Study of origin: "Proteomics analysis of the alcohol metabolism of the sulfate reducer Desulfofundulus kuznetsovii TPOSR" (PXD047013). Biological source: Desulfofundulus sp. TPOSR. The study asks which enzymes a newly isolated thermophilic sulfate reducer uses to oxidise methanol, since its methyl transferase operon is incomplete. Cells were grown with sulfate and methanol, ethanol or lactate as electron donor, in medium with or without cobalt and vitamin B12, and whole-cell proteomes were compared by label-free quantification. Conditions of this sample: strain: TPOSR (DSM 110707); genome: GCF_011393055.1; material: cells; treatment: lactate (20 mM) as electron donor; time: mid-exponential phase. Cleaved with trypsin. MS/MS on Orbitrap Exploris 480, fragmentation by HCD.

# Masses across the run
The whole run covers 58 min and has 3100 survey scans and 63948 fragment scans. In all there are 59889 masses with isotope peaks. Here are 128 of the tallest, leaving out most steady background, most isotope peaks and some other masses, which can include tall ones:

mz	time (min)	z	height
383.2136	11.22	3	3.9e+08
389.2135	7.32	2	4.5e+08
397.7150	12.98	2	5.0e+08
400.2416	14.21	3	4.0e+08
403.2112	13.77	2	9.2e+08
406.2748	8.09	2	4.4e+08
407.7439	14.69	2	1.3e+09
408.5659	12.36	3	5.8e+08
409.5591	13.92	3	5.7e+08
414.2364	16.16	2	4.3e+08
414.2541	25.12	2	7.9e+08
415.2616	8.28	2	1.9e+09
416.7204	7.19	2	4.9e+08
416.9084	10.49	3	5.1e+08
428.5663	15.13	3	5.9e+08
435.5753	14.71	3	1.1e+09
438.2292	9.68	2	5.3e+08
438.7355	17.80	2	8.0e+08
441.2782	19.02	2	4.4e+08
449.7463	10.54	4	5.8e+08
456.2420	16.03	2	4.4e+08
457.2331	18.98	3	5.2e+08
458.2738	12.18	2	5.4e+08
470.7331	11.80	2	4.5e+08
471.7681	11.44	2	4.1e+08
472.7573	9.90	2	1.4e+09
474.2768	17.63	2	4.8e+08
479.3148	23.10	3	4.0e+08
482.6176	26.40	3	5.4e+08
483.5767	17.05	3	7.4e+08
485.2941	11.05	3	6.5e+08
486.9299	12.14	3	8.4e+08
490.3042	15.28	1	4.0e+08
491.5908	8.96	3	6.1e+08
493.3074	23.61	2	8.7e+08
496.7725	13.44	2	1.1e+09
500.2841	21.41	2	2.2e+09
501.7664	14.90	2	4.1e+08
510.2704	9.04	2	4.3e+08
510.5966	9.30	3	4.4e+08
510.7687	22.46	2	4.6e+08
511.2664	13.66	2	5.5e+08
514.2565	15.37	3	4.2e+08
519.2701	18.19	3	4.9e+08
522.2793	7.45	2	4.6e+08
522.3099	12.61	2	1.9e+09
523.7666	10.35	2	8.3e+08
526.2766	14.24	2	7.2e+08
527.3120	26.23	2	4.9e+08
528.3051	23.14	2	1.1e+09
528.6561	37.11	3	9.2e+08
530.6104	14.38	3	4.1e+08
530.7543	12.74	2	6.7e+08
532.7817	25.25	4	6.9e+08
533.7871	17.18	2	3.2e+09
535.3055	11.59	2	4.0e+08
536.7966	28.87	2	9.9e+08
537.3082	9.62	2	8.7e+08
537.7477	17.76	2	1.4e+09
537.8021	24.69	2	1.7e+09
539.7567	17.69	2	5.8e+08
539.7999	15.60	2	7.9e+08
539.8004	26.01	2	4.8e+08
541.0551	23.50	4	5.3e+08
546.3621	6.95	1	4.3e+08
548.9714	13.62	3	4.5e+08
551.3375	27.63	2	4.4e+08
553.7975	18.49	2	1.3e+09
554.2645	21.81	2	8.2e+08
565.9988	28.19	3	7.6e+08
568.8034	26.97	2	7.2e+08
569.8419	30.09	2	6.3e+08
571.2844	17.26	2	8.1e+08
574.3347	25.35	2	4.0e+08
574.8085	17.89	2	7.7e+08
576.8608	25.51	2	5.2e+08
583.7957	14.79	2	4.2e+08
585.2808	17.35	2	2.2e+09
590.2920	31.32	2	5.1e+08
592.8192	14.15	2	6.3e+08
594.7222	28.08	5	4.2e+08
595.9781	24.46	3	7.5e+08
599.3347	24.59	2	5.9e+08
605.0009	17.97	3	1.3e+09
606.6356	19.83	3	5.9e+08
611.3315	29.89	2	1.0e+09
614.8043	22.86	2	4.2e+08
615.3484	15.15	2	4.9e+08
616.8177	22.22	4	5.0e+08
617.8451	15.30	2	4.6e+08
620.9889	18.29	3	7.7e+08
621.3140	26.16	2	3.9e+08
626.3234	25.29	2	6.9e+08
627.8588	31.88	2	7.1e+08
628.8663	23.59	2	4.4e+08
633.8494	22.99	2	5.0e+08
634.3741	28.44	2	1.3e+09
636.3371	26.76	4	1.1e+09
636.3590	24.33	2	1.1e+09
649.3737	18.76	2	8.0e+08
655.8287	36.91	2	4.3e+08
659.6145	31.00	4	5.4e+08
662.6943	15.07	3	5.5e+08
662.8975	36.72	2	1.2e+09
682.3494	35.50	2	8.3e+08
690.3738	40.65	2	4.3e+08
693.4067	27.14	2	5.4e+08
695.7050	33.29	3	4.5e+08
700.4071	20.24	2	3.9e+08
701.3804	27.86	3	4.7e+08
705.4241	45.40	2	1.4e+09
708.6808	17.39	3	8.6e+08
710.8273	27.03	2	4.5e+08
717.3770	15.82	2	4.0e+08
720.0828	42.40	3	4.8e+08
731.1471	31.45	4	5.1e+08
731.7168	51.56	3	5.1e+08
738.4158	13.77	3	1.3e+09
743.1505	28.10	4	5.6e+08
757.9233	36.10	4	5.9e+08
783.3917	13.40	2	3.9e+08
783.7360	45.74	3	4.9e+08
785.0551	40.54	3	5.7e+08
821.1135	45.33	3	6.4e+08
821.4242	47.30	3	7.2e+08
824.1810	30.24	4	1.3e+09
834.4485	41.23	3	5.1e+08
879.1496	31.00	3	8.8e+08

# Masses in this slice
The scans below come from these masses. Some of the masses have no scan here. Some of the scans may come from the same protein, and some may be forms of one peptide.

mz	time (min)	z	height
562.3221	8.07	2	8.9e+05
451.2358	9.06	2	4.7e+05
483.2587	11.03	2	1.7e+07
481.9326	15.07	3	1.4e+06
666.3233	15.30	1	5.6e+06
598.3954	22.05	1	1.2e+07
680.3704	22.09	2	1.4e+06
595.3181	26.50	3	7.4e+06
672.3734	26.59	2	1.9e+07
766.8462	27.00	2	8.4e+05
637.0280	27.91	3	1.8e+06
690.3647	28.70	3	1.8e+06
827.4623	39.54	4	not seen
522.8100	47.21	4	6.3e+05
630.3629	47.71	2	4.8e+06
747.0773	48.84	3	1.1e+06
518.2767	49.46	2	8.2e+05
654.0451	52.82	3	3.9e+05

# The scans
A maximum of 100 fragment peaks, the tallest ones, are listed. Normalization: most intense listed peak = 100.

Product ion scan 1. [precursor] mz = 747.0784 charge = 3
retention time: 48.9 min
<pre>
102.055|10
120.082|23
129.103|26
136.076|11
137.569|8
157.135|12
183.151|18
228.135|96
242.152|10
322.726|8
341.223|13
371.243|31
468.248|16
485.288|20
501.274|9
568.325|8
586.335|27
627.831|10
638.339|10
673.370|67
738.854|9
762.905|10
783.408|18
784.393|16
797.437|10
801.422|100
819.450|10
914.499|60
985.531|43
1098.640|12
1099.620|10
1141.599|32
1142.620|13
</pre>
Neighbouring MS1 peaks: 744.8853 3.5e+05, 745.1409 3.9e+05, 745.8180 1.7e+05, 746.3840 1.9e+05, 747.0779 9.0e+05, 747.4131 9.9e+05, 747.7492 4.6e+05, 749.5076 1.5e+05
Top candidate: LNIPIEQFGELALQSTNPVR, near certain
Source protein: CoA-substrate-specific enzyme activase, putative (SAMN02745219_03170, A0A1M6LK93, Desulfofundulus thermosubterraneus)
Peak labels: immonium E (102.06); immonium F (120.08); b2 (228.14); LQ internal (242.15); b3 (341.22); y3 (371.24); PIEQ internal (468.25); y4 (485.29); y5-H2O (568.33); y5 (586.34); y6 (673.37); y7-H2O (783.41); y7-NH3 (784.39); y7 (801.42); y8 (914.50); y9 (985.53); y10 (1098.64); b10 (1141.60)

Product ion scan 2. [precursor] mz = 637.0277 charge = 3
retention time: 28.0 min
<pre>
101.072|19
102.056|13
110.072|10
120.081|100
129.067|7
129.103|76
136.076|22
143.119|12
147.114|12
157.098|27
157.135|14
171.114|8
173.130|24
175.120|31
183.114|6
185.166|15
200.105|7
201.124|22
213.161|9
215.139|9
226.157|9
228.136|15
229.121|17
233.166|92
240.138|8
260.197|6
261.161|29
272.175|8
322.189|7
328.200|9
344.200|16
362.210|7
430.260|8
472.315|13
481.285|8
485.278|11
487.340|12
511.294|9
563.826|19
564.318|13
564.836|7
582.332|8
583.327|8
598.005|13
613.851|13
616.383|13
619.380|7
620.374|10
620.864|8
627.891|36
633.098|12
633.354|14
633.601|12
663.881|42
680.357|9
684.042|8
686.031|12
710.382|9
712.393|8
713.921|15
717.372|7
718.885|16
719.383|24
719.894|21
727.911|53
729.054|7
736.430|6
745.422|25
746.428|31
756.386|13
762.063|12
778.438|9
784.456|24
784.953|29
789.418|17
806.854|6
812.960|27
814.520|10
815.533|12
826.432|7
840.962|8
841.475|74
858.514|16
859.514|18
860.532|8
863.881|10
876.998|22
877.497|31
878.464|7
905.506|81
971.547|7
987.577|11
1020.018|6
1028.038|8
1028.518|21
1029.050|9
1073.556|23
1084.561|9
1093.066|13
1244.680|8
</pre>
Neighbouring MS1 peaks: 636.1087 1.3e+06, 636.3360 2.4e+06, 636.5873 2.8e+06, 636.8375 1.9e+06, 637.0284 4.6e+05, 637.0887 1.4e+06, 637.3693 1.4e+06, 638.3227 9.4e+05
Top candidate: VGAGGLQSLASQEVAPLRR, near certain
Source protein: FlaG protein (SAMN02745219_02758, A0A1M6K1B6, Desulfofundulus thermosubterraneus)
Peak labels: immonium Q (101.07); immonium E (102.06); a2 (129.10); b2 (157.10); y1 (175.12); b3 (228.14); y10++ (563.83); b7 (583.33); y11++ (620.37); y12++ (663.88); y13++ (727.91); y14++ (784.46); y14++ M+1 (784.95); y15++ (812.96); y16++ (841.48); y17++ (877.00); y17++ M+1 (877.50); y18++ (905.51)

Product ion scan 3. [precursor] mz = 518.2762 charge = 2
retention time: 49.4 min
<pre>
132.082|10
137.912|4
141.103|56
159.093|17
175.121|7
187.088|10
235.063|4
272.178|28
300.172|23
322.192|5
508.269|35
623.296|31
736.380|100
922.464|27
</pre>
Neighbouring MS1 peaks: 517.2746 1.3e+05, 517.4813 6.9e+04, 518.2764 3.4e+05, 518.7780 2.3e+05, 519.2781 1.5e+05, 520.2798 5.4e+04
Top candidate: LWLDWFR, near certain
Source protein: Ribosome biogenesis GTPase A (SAMN02745219_02977, A0A1M6KUZ8, Desulfofundulus thermosubterraneus)
Peak labels: immonium W (159.09); y1 (175.12); a2 (272.18); b2 (300.17); y2 (322.19); y3 (508.27); y4 (623.30); y5 (736.38); y6 (922.46)

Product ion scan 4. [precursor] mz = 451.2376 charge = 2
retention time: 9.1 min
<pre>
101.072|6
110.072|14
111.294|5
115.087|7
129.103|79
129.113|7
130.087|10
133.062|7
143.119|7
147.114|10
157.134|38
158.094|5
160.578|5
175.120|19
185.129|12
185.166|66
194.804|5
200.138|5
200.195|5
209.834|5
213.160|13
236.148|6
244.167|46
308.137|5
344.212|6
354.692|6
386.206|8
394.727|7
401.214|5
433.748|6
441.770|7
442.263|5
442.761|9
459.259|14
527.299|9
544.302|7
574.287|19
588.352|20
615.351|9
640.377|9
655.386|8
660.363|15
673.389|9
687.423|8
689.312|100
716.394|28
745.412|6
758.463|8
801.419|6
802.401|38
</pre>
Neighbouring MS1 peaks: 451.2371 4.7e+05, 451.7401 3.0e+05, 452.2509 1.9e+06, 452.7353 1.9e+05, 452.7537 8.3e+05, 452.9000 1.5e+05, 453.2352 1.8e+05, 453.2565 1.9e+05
Top candidate: VLDDSQPK, near certain
Source protein: DNA primase (dnaG, A0A1M6A5H1, Desulfofundulus thermosubterraneus)
Peak labels: immonium Q (101.07); y1-H2O (129.10); y1-NH3 (130.09); y1 (147.11); a2 (185.17); b2 (213.16); y2 (244.17); y4 (459.26); y5 (574.29); y6 (689.31); y7 (802.40)

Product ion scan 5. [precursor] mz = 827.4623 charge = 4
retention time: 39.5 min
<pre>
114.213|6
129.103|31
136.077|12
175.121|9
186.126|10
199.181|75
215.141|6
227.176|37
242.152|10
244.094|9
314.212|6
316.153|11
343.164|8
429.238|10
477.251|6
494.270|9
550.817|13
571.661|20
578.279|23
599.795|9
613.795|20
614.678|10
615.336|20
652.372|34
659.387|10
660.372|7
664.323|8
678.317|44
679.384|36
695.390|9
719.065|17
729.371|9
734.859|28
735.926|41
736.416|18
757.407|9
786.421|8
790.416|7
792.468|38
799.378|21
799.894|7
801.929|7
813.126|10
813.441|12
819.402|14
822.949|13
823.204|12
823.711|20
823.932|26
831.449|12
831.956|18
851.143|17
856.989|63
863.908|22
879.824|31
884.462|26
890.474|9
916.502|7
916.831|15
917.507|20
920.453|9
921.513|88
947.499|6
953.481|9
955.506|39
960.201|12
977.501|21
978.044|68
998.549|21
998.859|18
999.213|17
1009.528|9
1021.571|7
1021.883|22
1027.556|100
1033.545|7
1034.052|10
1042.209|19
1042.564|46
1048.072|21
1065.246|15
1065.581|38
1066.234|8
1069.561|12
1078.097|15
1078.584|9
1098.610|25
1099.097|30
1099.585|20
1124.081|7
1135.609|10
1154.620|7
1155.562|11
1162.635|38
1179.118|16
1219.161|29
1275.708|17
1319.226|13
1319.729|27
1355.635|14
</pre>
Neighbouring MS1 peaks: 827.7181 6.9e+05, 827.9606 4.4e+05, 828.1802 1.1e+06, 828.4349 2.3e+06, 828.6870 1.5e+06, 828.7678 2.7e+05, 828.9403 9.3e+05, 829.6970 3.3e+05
Top candidate: ILSDLQSLLQTGKPLLERGNEQIGGRIEQT, very likely
Source protein: DNA primase (dnaG, A0A1M6A5H1, Desulfofundulus thermosubterraneus)
Peak labels: a2 (199.18); b2 (227.18); b3 (314.21); LSD internal (316.15); b4 (429.24); b6-H2O (652.37); y13++ (729.37); b7 (757.41); y22+++ (813.13); precursor-H2O++++ (822.95); precursor-NH3++++ (823.20); y24+++ (879.82); y17++ (955.51); y26+++ (960.20); y27+++ (998.55); y28+++ (1027.56); y19++ (1048.07); y29+++ (1065.25); y29+++ M+1 (1065.58); y20++ (1098.61); y21++ (1162.64); y22++ (1219.16); y23++ (1275.71); y24++ (1319.23); y24++ M+1 (1319.73)

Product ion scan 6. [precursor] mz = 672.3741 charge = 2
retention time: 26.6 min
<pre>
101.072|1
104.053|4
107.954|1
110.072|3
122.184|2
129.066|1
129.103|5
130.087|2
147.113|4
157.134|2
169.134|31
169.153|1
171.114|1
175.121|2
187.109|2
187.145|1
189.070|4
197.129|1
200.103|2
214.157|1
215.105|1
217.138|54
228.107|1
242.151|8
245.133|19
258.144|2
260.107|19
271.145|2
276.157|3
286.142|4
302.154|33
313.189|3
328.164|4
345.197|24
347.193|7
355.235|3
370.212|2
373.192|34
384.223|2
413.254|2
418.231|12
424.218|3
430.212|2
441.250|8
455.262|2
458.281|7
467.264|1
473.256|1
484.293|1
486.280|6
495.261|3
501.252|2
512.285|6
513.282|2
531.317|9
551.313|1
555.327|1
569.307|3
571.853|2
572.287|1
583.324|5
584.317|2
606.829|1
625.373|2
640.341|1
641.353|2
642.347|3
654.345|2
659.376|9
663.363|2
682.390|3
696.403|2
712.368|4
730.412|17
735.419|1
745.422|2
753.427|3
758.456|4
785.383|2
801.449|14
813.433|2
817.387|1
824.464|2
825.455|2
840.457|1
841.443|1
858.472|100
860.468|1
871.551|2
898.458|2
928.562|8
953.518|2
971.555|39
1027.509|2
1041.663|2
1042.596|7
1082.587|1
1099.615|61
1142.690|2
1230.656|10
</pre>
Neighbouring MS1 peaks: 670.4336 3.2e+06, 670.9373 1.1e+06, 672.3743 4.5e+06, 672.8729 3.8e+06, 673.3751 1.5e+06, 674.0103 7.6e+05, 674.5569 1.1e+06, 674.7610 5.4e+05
Top candidate: IMGAIGAAQLAAEK, near certain
Source protein: CoA-substrate-specific enzyme activase, putative (SAMN02745219_03170, A0A1M6LK93, Desulfofundulus thermosubterraneus)
Peak labels: immonium Q (101.07); immonium M (104.05); GA internal (129.07); y1-H2O (129.10); y1-NH3 (130.09); y1 (147.11); IG internal (171.11); MG internal (189.07); AQ internal (200.10); QL-CO internal (214.16); a2 (217.14); QL internal (242.15); b2 (245.13); y2-H2O (258.14); MGA internal (260.11); y2 (276.16); b3 (302.15); AQL internal (313.19); GAAQ internal (328.16); a4 (345.20); y3 (347.19); b4 (373.19); AAQL internal (384.22); y4 (418.23); a5 (458.28); b5 (486.28); y11-NH3++ (513.28); y5 (531.32); y13-H2O++ (606.83); y6-NH3 (642.35); y6 (659.38); precursor-H2O++ (663.36); y7 (730.41); y8 (801.45); b9 (813.43); y9-H2O (840.46); y9-NH3 (841.44); y9 (858.47); y10 (971.56); y11 (1042.60); y12-NH3 (1082.59); y12 (1099.62); y13 (1230.66)

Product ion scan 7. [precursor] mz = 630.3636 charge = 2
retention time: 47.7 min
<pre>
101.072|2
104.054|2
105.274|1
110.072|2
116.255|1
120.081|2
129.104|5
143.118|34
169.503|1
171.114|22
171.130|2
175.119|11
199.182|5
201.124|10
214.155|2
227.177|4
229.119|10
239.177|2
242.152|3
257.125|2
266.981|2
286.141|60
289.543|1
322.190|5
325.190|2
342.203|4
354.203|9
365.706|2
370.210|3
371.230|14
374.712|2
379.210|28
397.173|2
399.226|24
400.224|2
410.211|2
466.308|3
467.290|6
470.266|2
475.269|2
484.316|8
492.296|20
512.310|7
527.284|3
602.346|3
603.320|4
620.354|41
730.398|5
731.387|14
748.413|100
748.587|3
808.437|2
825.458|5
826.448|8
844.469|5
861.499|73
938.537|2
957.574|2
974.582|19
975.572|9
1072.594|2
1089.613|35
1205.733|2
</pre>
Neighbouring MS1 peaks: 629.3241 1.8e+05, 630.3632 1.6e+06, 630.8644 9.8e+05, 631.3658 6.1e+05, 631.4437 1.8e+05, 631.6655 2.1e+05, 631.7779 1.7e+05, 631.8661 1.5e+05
Top candidate: GLDLLQQLGFR, near certain
Source protein: DNA primase (dnaG, A0A1M6A5H1, Desulfofundulus thermosubterraneus)
Peak labels: immonium Q (101.07); immonium F (120.08); a2 (143.12); b2 (171.11); y1 (175.12); LL-CO internal (199.18); LD-CO internal (201.12); LQ-CO internal (214.16); LL internal (227.18); LD internal (229.12); LQ internal (242.15); QQ internal (257.13); b3 (286.14); y2 (322.19); LDL internal (342.20); LQQ internal (370.21); a4 (371.23); y6++ (374.71); y3 (379.21); b4 (399.23); DLLQ internal (470.27); y4-NH3 (475.27); a5 (484.32); y4 (492.30); b5 (512.31); y5 (620.35); y6-NH3 (731.39); y6 (748.41); y7-NH3 (844.47); y7 (861.50); b9 (938.54); y8 (974.58); y9 (1089.61)

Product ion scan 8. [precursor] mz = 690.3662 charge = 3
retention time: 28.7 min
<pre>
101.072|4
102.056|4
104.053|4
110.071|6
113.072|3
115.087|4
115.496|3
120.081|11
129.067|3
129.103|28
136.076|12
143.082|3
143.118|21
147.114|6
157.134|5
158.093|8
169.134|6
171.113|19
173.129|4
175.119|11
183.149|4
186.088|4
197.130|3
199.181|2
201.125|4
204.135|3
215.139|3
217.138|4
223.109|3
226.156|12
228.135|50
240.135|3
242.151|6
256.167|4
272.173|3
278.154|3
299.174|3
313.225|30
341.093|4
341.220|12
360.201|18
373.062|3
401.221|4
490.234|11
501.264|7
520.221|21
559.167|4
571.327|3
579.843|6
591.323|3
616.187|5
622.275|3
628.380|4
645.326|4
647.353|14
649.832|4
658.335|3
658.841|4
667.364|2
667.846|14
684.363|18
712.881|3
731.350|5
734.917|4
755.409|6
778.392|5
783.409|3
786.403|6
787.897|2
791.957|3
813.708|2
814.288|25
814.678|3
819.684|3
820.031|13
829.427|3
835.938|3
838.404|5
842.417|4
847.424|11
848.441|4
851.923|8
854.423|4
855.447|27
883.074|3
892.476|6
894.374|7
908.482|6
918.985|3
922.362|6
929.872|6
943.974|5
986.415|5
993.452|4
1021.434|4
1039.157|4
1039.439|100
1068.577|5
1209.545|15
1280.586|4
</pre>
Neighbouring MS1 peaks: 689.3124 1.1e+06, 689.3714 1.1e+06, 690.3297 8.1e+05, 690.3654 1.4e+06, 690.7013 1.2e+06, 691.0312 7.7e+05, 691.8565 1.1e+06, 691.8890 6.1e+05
Top candidate: ERLVQELAEAERIGDQGR, near certain
Source protein: DNA primase (dnaG, A0A1M6A5H1, Desulfofundulus thermosubterraneus)
Peak labels: immonium Q (101.07); a1 (102.06); y1-NH3 (158.09); y1 (175.12); y3 (360.20); y7++ (401.22); y9++ (501.26); y6 (645.33); y17+++ (647.35); precursor-H2O+++ (684.36); b12++ (712.88); b6 (755.41); y7-H2O (783.41); y14++ (786.40); y15++ (835.94); b15++ (855.45); y16++ (892.48); b9 (1068.58)

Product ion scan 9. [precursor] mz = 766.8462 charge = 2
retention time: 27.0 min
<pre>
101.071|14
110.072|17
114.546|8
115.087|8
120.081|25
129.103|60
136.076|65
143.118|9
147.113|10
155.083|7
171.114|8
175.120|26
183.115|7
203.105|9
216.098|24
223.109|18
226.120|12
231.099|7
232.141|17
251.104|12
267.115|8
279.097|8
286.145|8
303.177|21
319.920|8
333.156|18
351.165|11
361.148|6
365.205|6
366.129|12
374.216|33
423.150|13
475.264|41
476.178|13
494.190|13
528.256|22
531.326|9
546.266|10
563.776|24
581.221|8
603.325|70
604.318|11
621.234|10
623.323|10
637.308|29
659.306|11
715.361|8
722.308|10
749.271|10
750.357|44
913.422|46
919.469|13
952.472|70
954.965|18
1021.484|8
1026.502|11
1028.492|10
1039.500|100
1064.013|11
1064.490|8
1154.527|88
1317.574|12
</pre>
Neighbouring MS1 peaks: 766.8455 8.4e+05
Top candidate: AGSYDSWYQTAAGR, near certain
Source protein: Methyltransferase domain-containing protein (SAMN02745219_03518, A0A1M6MSJ7, Desulfofundulus thermosubterraneus)
Peak labels: a2 (101.07); immonium Y (136.08); y1 (175.12); b3 (216.10); SY-CO internal (223.11); y2 (232.14); SY internal (251.10); YD internal (279.10); y3 (303.18); b4-H2O (361.15); SYD internal (366.13); y4 (374.22); GSYD internal (423.15); y5 (475.26); b5-H2O (476.18); b5 (494.19); b6 (581.22); y6 (603.33); y8 (952.47); y9-H2O (1021.48); y9 (1039.50); y10 (1154.53)

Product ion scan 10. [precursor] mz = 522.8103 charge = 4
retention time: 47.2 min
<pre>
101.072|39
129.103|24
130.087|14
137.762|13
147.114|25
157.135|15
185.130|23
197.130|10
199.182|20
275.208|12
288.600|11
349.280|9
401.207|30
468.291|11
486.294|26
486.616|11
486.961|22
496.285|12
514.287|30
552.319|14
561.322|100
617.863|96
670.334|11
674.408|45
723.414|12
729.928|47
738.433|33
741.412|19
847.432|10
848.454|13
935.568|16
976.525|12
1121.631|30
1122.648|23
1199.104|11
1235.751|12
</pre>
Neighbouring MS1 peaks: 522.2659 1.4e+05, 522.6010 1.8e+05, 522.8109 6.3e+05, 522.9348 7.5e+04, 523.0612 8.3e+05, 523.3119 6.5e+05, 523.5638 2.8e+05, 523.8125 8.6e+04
Top candidate: LATDIVQLIGEYVRLEKK, near certain
Source protein: DNA primase (dnaG, A0A1M6A5H1, Desulfofundulus thermosubterraneus)
Peak labels: immonium Q (101.07); y1-H2O (129.10); y1-NH3 (130.09); y1 (147.11); a2 (157.14); b2 (185.13); y2 (275.21); b4 (401.21); y7++ (468.29); a5 (486.29); b5-H2O (496.29); b5 (514.29); y9-H2O++ (552.32); y9++ (561.32); y10++ (617.86); y11++ (674.41); b7-H2O (723.41); y12-NH3++ (729.93); y12++ (738.43); b7 (741.41); y7 (935.57); y9 (1121.63)

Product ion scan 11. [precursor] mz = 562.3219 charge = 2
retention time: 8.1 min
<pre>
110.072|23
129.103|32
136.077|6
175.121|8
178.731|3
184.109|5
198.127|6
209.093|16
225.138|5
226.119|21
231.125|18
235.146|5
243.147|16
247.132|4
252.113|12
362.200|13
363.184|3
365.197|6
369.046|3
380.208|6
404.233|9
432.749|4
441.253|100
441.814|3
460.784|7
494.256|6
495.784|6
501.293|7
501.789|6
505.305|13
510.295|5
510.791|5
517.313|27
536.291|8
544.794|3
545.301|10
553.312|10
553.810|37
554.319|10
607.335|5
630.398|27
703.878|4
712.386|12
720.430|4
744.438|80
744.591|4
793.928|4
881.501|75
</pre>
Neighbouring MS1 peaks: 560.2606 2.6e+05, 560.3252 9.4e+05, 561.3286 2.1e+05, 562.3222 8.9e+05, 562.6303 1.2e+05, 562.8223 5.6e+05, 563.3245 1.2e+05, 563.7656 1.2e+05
Top candidate: NKHNIIASAR, near certain
Source protein: DNA primase (dnaG, A0A1M6A5H1, Desulfofundulus thermosubterraneus)
Peak labels: immonium H (110.07); y1 (175.12); b2-H2O (225.14); b2-NH3 (226.12); b2 (243.15); HN internal (252.11); b3-H2O (362.20); b3-NH3 (363.18); HNI internal (365.20); b3 (380.21); y4 (404.23); y8-NH3++ (432.75); y8++ (441.25); b4 (494.26); y9++ (505.31); y5 (517.31); precursor-H2O++ (553.31); precursor-NH3++ (553.81); b5 (607.34); y6 (630.40); b6 (720.43); y7 (744.44); y8 (881.50)

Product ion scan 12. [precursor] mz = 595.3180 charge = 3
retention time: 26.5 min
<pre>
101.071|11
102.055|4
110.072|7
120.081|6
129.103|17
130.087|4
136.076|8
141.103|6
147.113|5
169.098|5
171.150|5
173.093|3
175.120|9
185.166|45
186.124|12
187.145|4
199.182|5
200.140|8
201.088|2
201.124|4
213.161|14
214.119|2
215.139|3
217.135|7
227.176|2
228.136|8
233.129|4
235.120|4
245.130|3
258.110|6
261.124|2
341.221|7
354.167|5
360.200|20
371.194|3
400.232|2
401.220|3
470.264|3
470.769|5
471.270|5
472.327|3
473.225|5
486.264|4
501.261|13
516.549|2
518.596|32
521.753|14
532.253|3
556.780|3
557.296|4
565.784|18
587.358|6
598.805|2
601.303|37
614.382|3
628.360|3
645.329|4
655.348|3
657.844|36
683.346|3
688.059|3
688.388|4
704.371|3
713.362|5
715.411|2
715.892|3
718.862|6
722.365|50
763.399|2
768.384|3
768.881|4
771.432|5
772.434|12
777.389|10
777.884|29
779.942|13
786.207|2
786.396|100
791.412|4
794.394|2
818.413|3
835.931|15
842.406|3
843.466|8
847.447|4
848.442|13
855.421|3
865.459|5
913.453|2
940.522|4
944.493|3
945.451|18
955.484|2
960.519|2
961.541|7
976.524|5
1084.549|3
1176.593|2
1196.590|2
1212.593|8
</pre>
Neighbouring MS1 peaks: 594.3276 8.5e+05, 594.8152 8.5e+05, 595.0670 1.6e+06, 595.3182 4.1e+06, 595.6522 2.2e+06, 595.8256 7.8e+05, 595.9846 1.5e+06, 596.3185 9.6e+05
Against scan 8, this peptide measures about 285.14 Da lighter. The peaks in common include scan 8's y1, y3, y6, y7++, y9++, y14++ and y15++. Moved by the same mass: that scan's b6 to 470.26 (b4 here).
Top candidate: LVQELAEAERIGDQGR, near certain
Source protein: DNA primase (dnaG, A0A1M6A5H1, Desulfofundulus thermosubterraneus)
Peak labels: immonium Q (101.07); immonium E (102.06); AE-CO internal (173.09); y1 (175.12); a2 (185.17); VQ-CO internal (200.14); AE internal (201.09); b2 (213.16); VQ internal (228.14); QE internal (258.11); b3 (341.22); y3 (360.20); QEL internal (371.19); y7++ (401.22); b4 (470.26); y9++ (501.26); y5 (532.25); y10-H2O++ (556.78); y10++ (565.78); y11++ (601.30); y6 (645.33); y12++ (657.84); y13-H2O++ (713.36); y13++ (722.37); b14-NH3++ (768.38); b14-NH3++ M+1 (768.88); y14-H2O++ (777.39); y14-NH3++ (777.88); y14++ (786.40); y15++ (835.93); y8-NH3 (913.45)

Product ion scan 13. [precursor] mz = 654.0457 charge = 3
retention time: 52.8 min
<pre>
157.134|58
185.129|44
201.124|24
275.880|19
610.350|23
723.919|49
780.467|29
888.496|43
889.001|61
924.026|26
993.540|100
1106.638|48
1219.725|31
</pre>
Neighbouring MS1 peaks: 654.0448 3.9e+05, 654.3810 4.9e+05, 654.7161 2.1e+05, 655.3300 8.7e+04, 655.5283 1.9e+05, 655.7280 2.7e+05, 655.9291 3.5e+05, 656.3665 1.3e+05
Against scan 10, this peptide measures about 128.10 Da lighter. Recurring here: scan 10's b2. Moved by the same mass, divided by the ion's charge: that scan's y9 to 993.54 (y8 here), y11++ to 610.35 (y10++ here).
Top candidate: LATDIVQLIGEYVRLEK, very likely
Source protein: DNA primase (dnaG, A0A1M6A5H1, Desulfofundulus thermosubterraneus)
Peak labels: a2 (157.13); b2 (185.13); y10++ (610.35); y12++ (723.92); y13++ (780.47); y15++ (888.50); y15++ M+1 (889.00); y16++ (924.03); y8 (993.54); y9 (1106.64); y10 (1219.73)

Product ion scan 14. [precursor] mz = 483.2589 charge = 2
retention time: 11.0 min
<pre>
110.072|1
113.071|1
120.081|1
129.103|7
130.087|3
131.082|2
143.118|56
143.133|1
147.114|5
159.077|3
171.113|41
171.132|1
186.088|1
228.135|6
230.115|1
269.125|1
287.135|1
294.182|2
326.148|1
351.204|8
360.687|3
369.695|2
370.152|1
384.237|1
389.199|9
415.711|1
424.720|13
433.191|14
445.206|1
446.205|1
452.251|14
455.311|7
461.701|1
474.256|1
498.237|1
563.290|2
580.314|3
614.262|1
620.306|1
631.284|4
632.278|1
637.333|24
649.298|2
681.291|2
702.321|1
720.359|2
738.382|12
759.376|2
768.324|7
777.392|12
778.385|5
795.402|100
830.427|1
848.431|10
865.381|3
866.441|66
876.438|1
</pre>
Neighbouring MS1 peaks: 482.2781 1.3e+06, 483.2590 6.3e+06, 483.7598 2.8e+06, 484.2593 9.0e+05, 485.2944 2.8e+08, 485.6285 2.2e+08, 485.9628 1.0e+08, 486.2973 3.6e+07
Top candidate: VAGTGQTGFK, near certain
Source protein: CoA-substrate-specific enzyme activase, putative (SAMN02745219_03170, A0A1M6LK93, Desulfofundulus thermosubterraneus)
Peak labels: immonium F (120.08); y1-H2O (129.10); y1-NH3 (130.09); GT-CO internal (131.08); a2 (143.12); y1 (147.11); GT internal (159.08); b2 (171.11); GQ internal (186.09); b3 (228.14); QT internal (230.12); TGQ-H2O internal (269.13); TGQ internal (287.14); y2 (294.18); y3 (351.20); y7-H2O++ (360.69); y7++ (369.70); y8-H2O++ (389.20); y9-H2O++ (424.72); y4 (452.25); precursor-H2O++ (474.26); y5-NH3 (563.29); y5 (580.31); y6-NH3 (620.31); y6 (637.33); y7 (738.38); y8-H2O (777.39); y8 (795.40); y9-H2O (848.43); y9 (866.44)

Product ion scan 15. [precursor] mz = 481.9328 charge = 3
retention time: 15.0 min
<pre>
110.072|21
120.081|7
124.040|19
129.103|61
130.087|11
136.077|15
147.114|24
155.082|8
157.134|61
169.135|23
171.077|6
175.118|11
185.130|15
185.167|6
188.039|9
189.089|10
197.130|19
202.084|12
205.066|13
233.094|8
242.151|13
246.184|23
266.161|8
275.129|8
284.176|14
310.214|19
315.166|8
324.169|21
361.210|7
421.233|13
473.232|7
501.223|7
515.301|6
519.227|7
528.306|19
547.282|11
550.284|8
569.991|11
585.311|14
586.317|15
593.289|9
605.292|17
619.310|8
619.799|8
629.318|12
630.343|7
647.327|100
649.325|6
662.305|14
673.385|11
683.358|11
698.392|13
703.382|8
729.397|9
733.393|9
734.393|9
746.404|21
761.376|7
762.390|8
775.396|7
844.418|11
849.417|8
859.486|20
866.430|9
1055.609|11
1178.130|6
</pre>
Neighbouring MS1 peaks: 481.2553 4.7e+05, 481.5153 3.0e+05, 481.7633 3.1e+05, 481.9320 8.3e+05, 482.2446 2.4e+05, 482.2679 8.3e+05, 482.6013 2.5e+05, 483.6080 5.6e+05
Top candidate: ALGM[+15.9949]PVLVPEHHK, near certain
Source protein: CoA-substrate-specific enzyme activase, putative (SAMN02745219_03170, A0A1M6LK93, Desulfofundulus thermosubterraneus)
Peak labels: immonium H (110.07); y1-H2O (129.10); y1-NH3 (130.09); y1 (147.11); a2 (157.13); PV-CO internal (169.14); b2 (185.13); PV internal (197.13); GM[+15.9949] internal (205.07); b3 (242.15); HH internal (275.13); y2 (284.18); PVL internal (310.21); y5-H2O++ (315.17); y5++ (324.17); y3 (421.23); PEHH internal (501.22); y9++ (528.31); y4 (550.28); b6 (585.31); y5-H2O (629.32); y11++ (630.34); y5 (647.33); b7 (698.39); y6 (746.40); y7 (859.49); y9 (1055.61)

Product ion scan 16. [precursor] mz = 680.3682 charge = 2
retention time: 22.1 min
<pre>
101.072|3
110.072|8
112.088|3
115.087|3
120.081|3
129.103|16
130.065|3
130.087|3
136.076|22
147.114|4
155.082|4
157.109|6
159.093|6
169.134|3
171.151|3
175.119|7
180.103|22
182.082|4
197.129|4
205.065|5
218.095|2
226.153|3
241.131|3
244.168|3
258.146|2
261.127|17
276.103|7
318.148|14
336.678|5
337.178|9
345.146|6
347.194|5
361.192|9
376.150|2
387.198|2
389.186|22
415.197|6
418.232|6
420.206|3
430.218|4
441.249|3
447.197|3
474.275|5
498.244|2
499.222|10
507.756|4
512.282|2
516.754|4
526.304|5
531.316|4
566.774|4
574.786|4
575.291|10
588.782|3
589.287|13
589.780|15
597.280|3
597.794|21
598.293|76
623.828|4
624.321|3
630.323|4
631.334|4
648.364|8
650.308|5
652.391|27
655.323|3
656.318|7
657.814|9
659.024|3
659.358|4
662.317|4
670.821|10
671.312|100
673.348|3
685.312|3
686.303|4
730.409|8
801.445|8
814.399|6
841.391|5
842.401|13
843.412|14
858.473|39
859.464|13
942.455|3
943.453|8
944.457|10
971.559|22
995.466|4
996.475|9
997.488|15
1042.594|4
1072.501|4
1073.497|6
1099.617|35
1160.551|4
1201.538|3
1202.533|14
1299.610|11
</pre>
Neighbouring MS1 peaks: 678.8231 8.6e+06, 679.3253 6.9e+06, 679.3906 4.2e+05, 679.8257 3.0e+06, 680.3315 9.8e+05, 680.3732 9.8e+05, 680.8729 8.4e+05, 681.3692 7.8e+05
Compared with scan 6, the neutral mass is about 15.99 Da heavier. Recurring here: that scan's y4, y5, y7, y8, y9, y10, y11 and y12. Moved by the same mass: that scan's b2 to 261.13, b3 to 318.15, b4 to 389.19.
Top candidate: IM[+15.9949]GAIGAAQLAAEK, very likely
Source protein: CoA-substrate-specific enzyme activase, putative (SAMN02745219_03170, A0A1M6LK93, Desulfofundulus thermosubterraneus)
Peak labels: immonium Q (101.07); y1-H2O (129.10); y1-NH3 (130.09); y1 (147.11); b2-CH4SO (197.13); y2-H2O (258.15); b2 (261.13); M[+15.9949]GA internal (276.10); b3 (318.15); y3 (347.19); a4 (361.19); b4 (389.19); y4 (418.23); y5 (531.32); y13++ (623.83); b7 (630.32); y7 (730.41); y8 (801.45); y9 (858.47); y10 (971.56); y11 (1042.59); y12 (1099.62)

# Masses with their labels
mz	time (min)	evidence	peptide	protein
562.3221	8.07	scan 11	NKHNIIASAR	dnaG
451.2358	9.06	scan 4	VLDDSQPK	dnaG
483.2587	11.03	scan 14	VAGTGQTGFK	CoA-substrate-specific enzyme activase, putative (A0A1M6LK93)
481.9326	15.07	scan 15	ALGM[+15.9949]PVLVPEHHK	CoA-substrate-specific enzyme activase, putative (A0A1M6LK93)
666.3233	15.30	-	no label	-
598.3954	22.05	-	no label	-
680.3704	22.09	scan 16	IM[+15.9949]GAIGAAQLAAEK	CoA-substrate-specific enzyme activase, putative (A0A1M6LK93)
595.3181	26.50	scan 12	LVQELAEAERIGDQGR	dnaG
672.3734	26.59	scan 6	IMGAIGAAQLAAEK	CoA-substrate-specific enzyme activase, putative (A0A1M6LK93)
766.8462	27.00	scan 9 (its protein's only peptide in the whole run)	AGSYDSWYQTAAGR	Methyltransferase domain-containing protein (A0A1M6MSJ7) (rests on one peptide)
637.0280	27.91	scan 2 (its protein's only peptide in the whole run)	VGAGGLQSLASQEVAPLRR	FlaG protein (A0A1M6K1B6) (rests on one peptide)
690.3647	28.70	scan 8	ERLVQELAEAERIGDQGR	dnaG
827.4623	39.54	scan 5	ILSDLQSLLQTGKPLLERGNEQIGGRIEQT	dnaG
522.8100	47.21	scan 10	LATDIVQLIGEYVRLEKK	dnaG
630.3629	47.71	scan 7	GLDLLQQLGFR	dnaG
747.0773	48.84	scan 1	LNIPIEQFGELALQSTNPVR	CoA-substrate-specific enzyme activase, putative (A0A1M6LK93)
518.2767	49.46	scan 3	LWLDWFR	Ribosome biogenesis GTPase A (A0A1M6KUZ8)
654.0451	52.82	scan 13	LATDIVQLIGEYVRLEK	dnaG

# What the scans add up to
- Scans 1, 6, 14, 15 and 16: 4 peptides of CoA-substrate-specific enzyme activase, putative (SAMN02745219_03170, A0A1M6LK93, Desulfofundulus thermosubterraneus). These scans cover residues 143-162 and 233-269 of its 317 residues.
- Scans 4, 5, 7, 8, 10, 11, 12 and 13: 8 peptides of DNA primase (dnaG, A0A1M6A5H1, Desulfofundulus thermosubterraneus). These scans cover residues 15-32, 222-229, 321-331, 442-451, 553-570 and 574-603 of its 603 residues.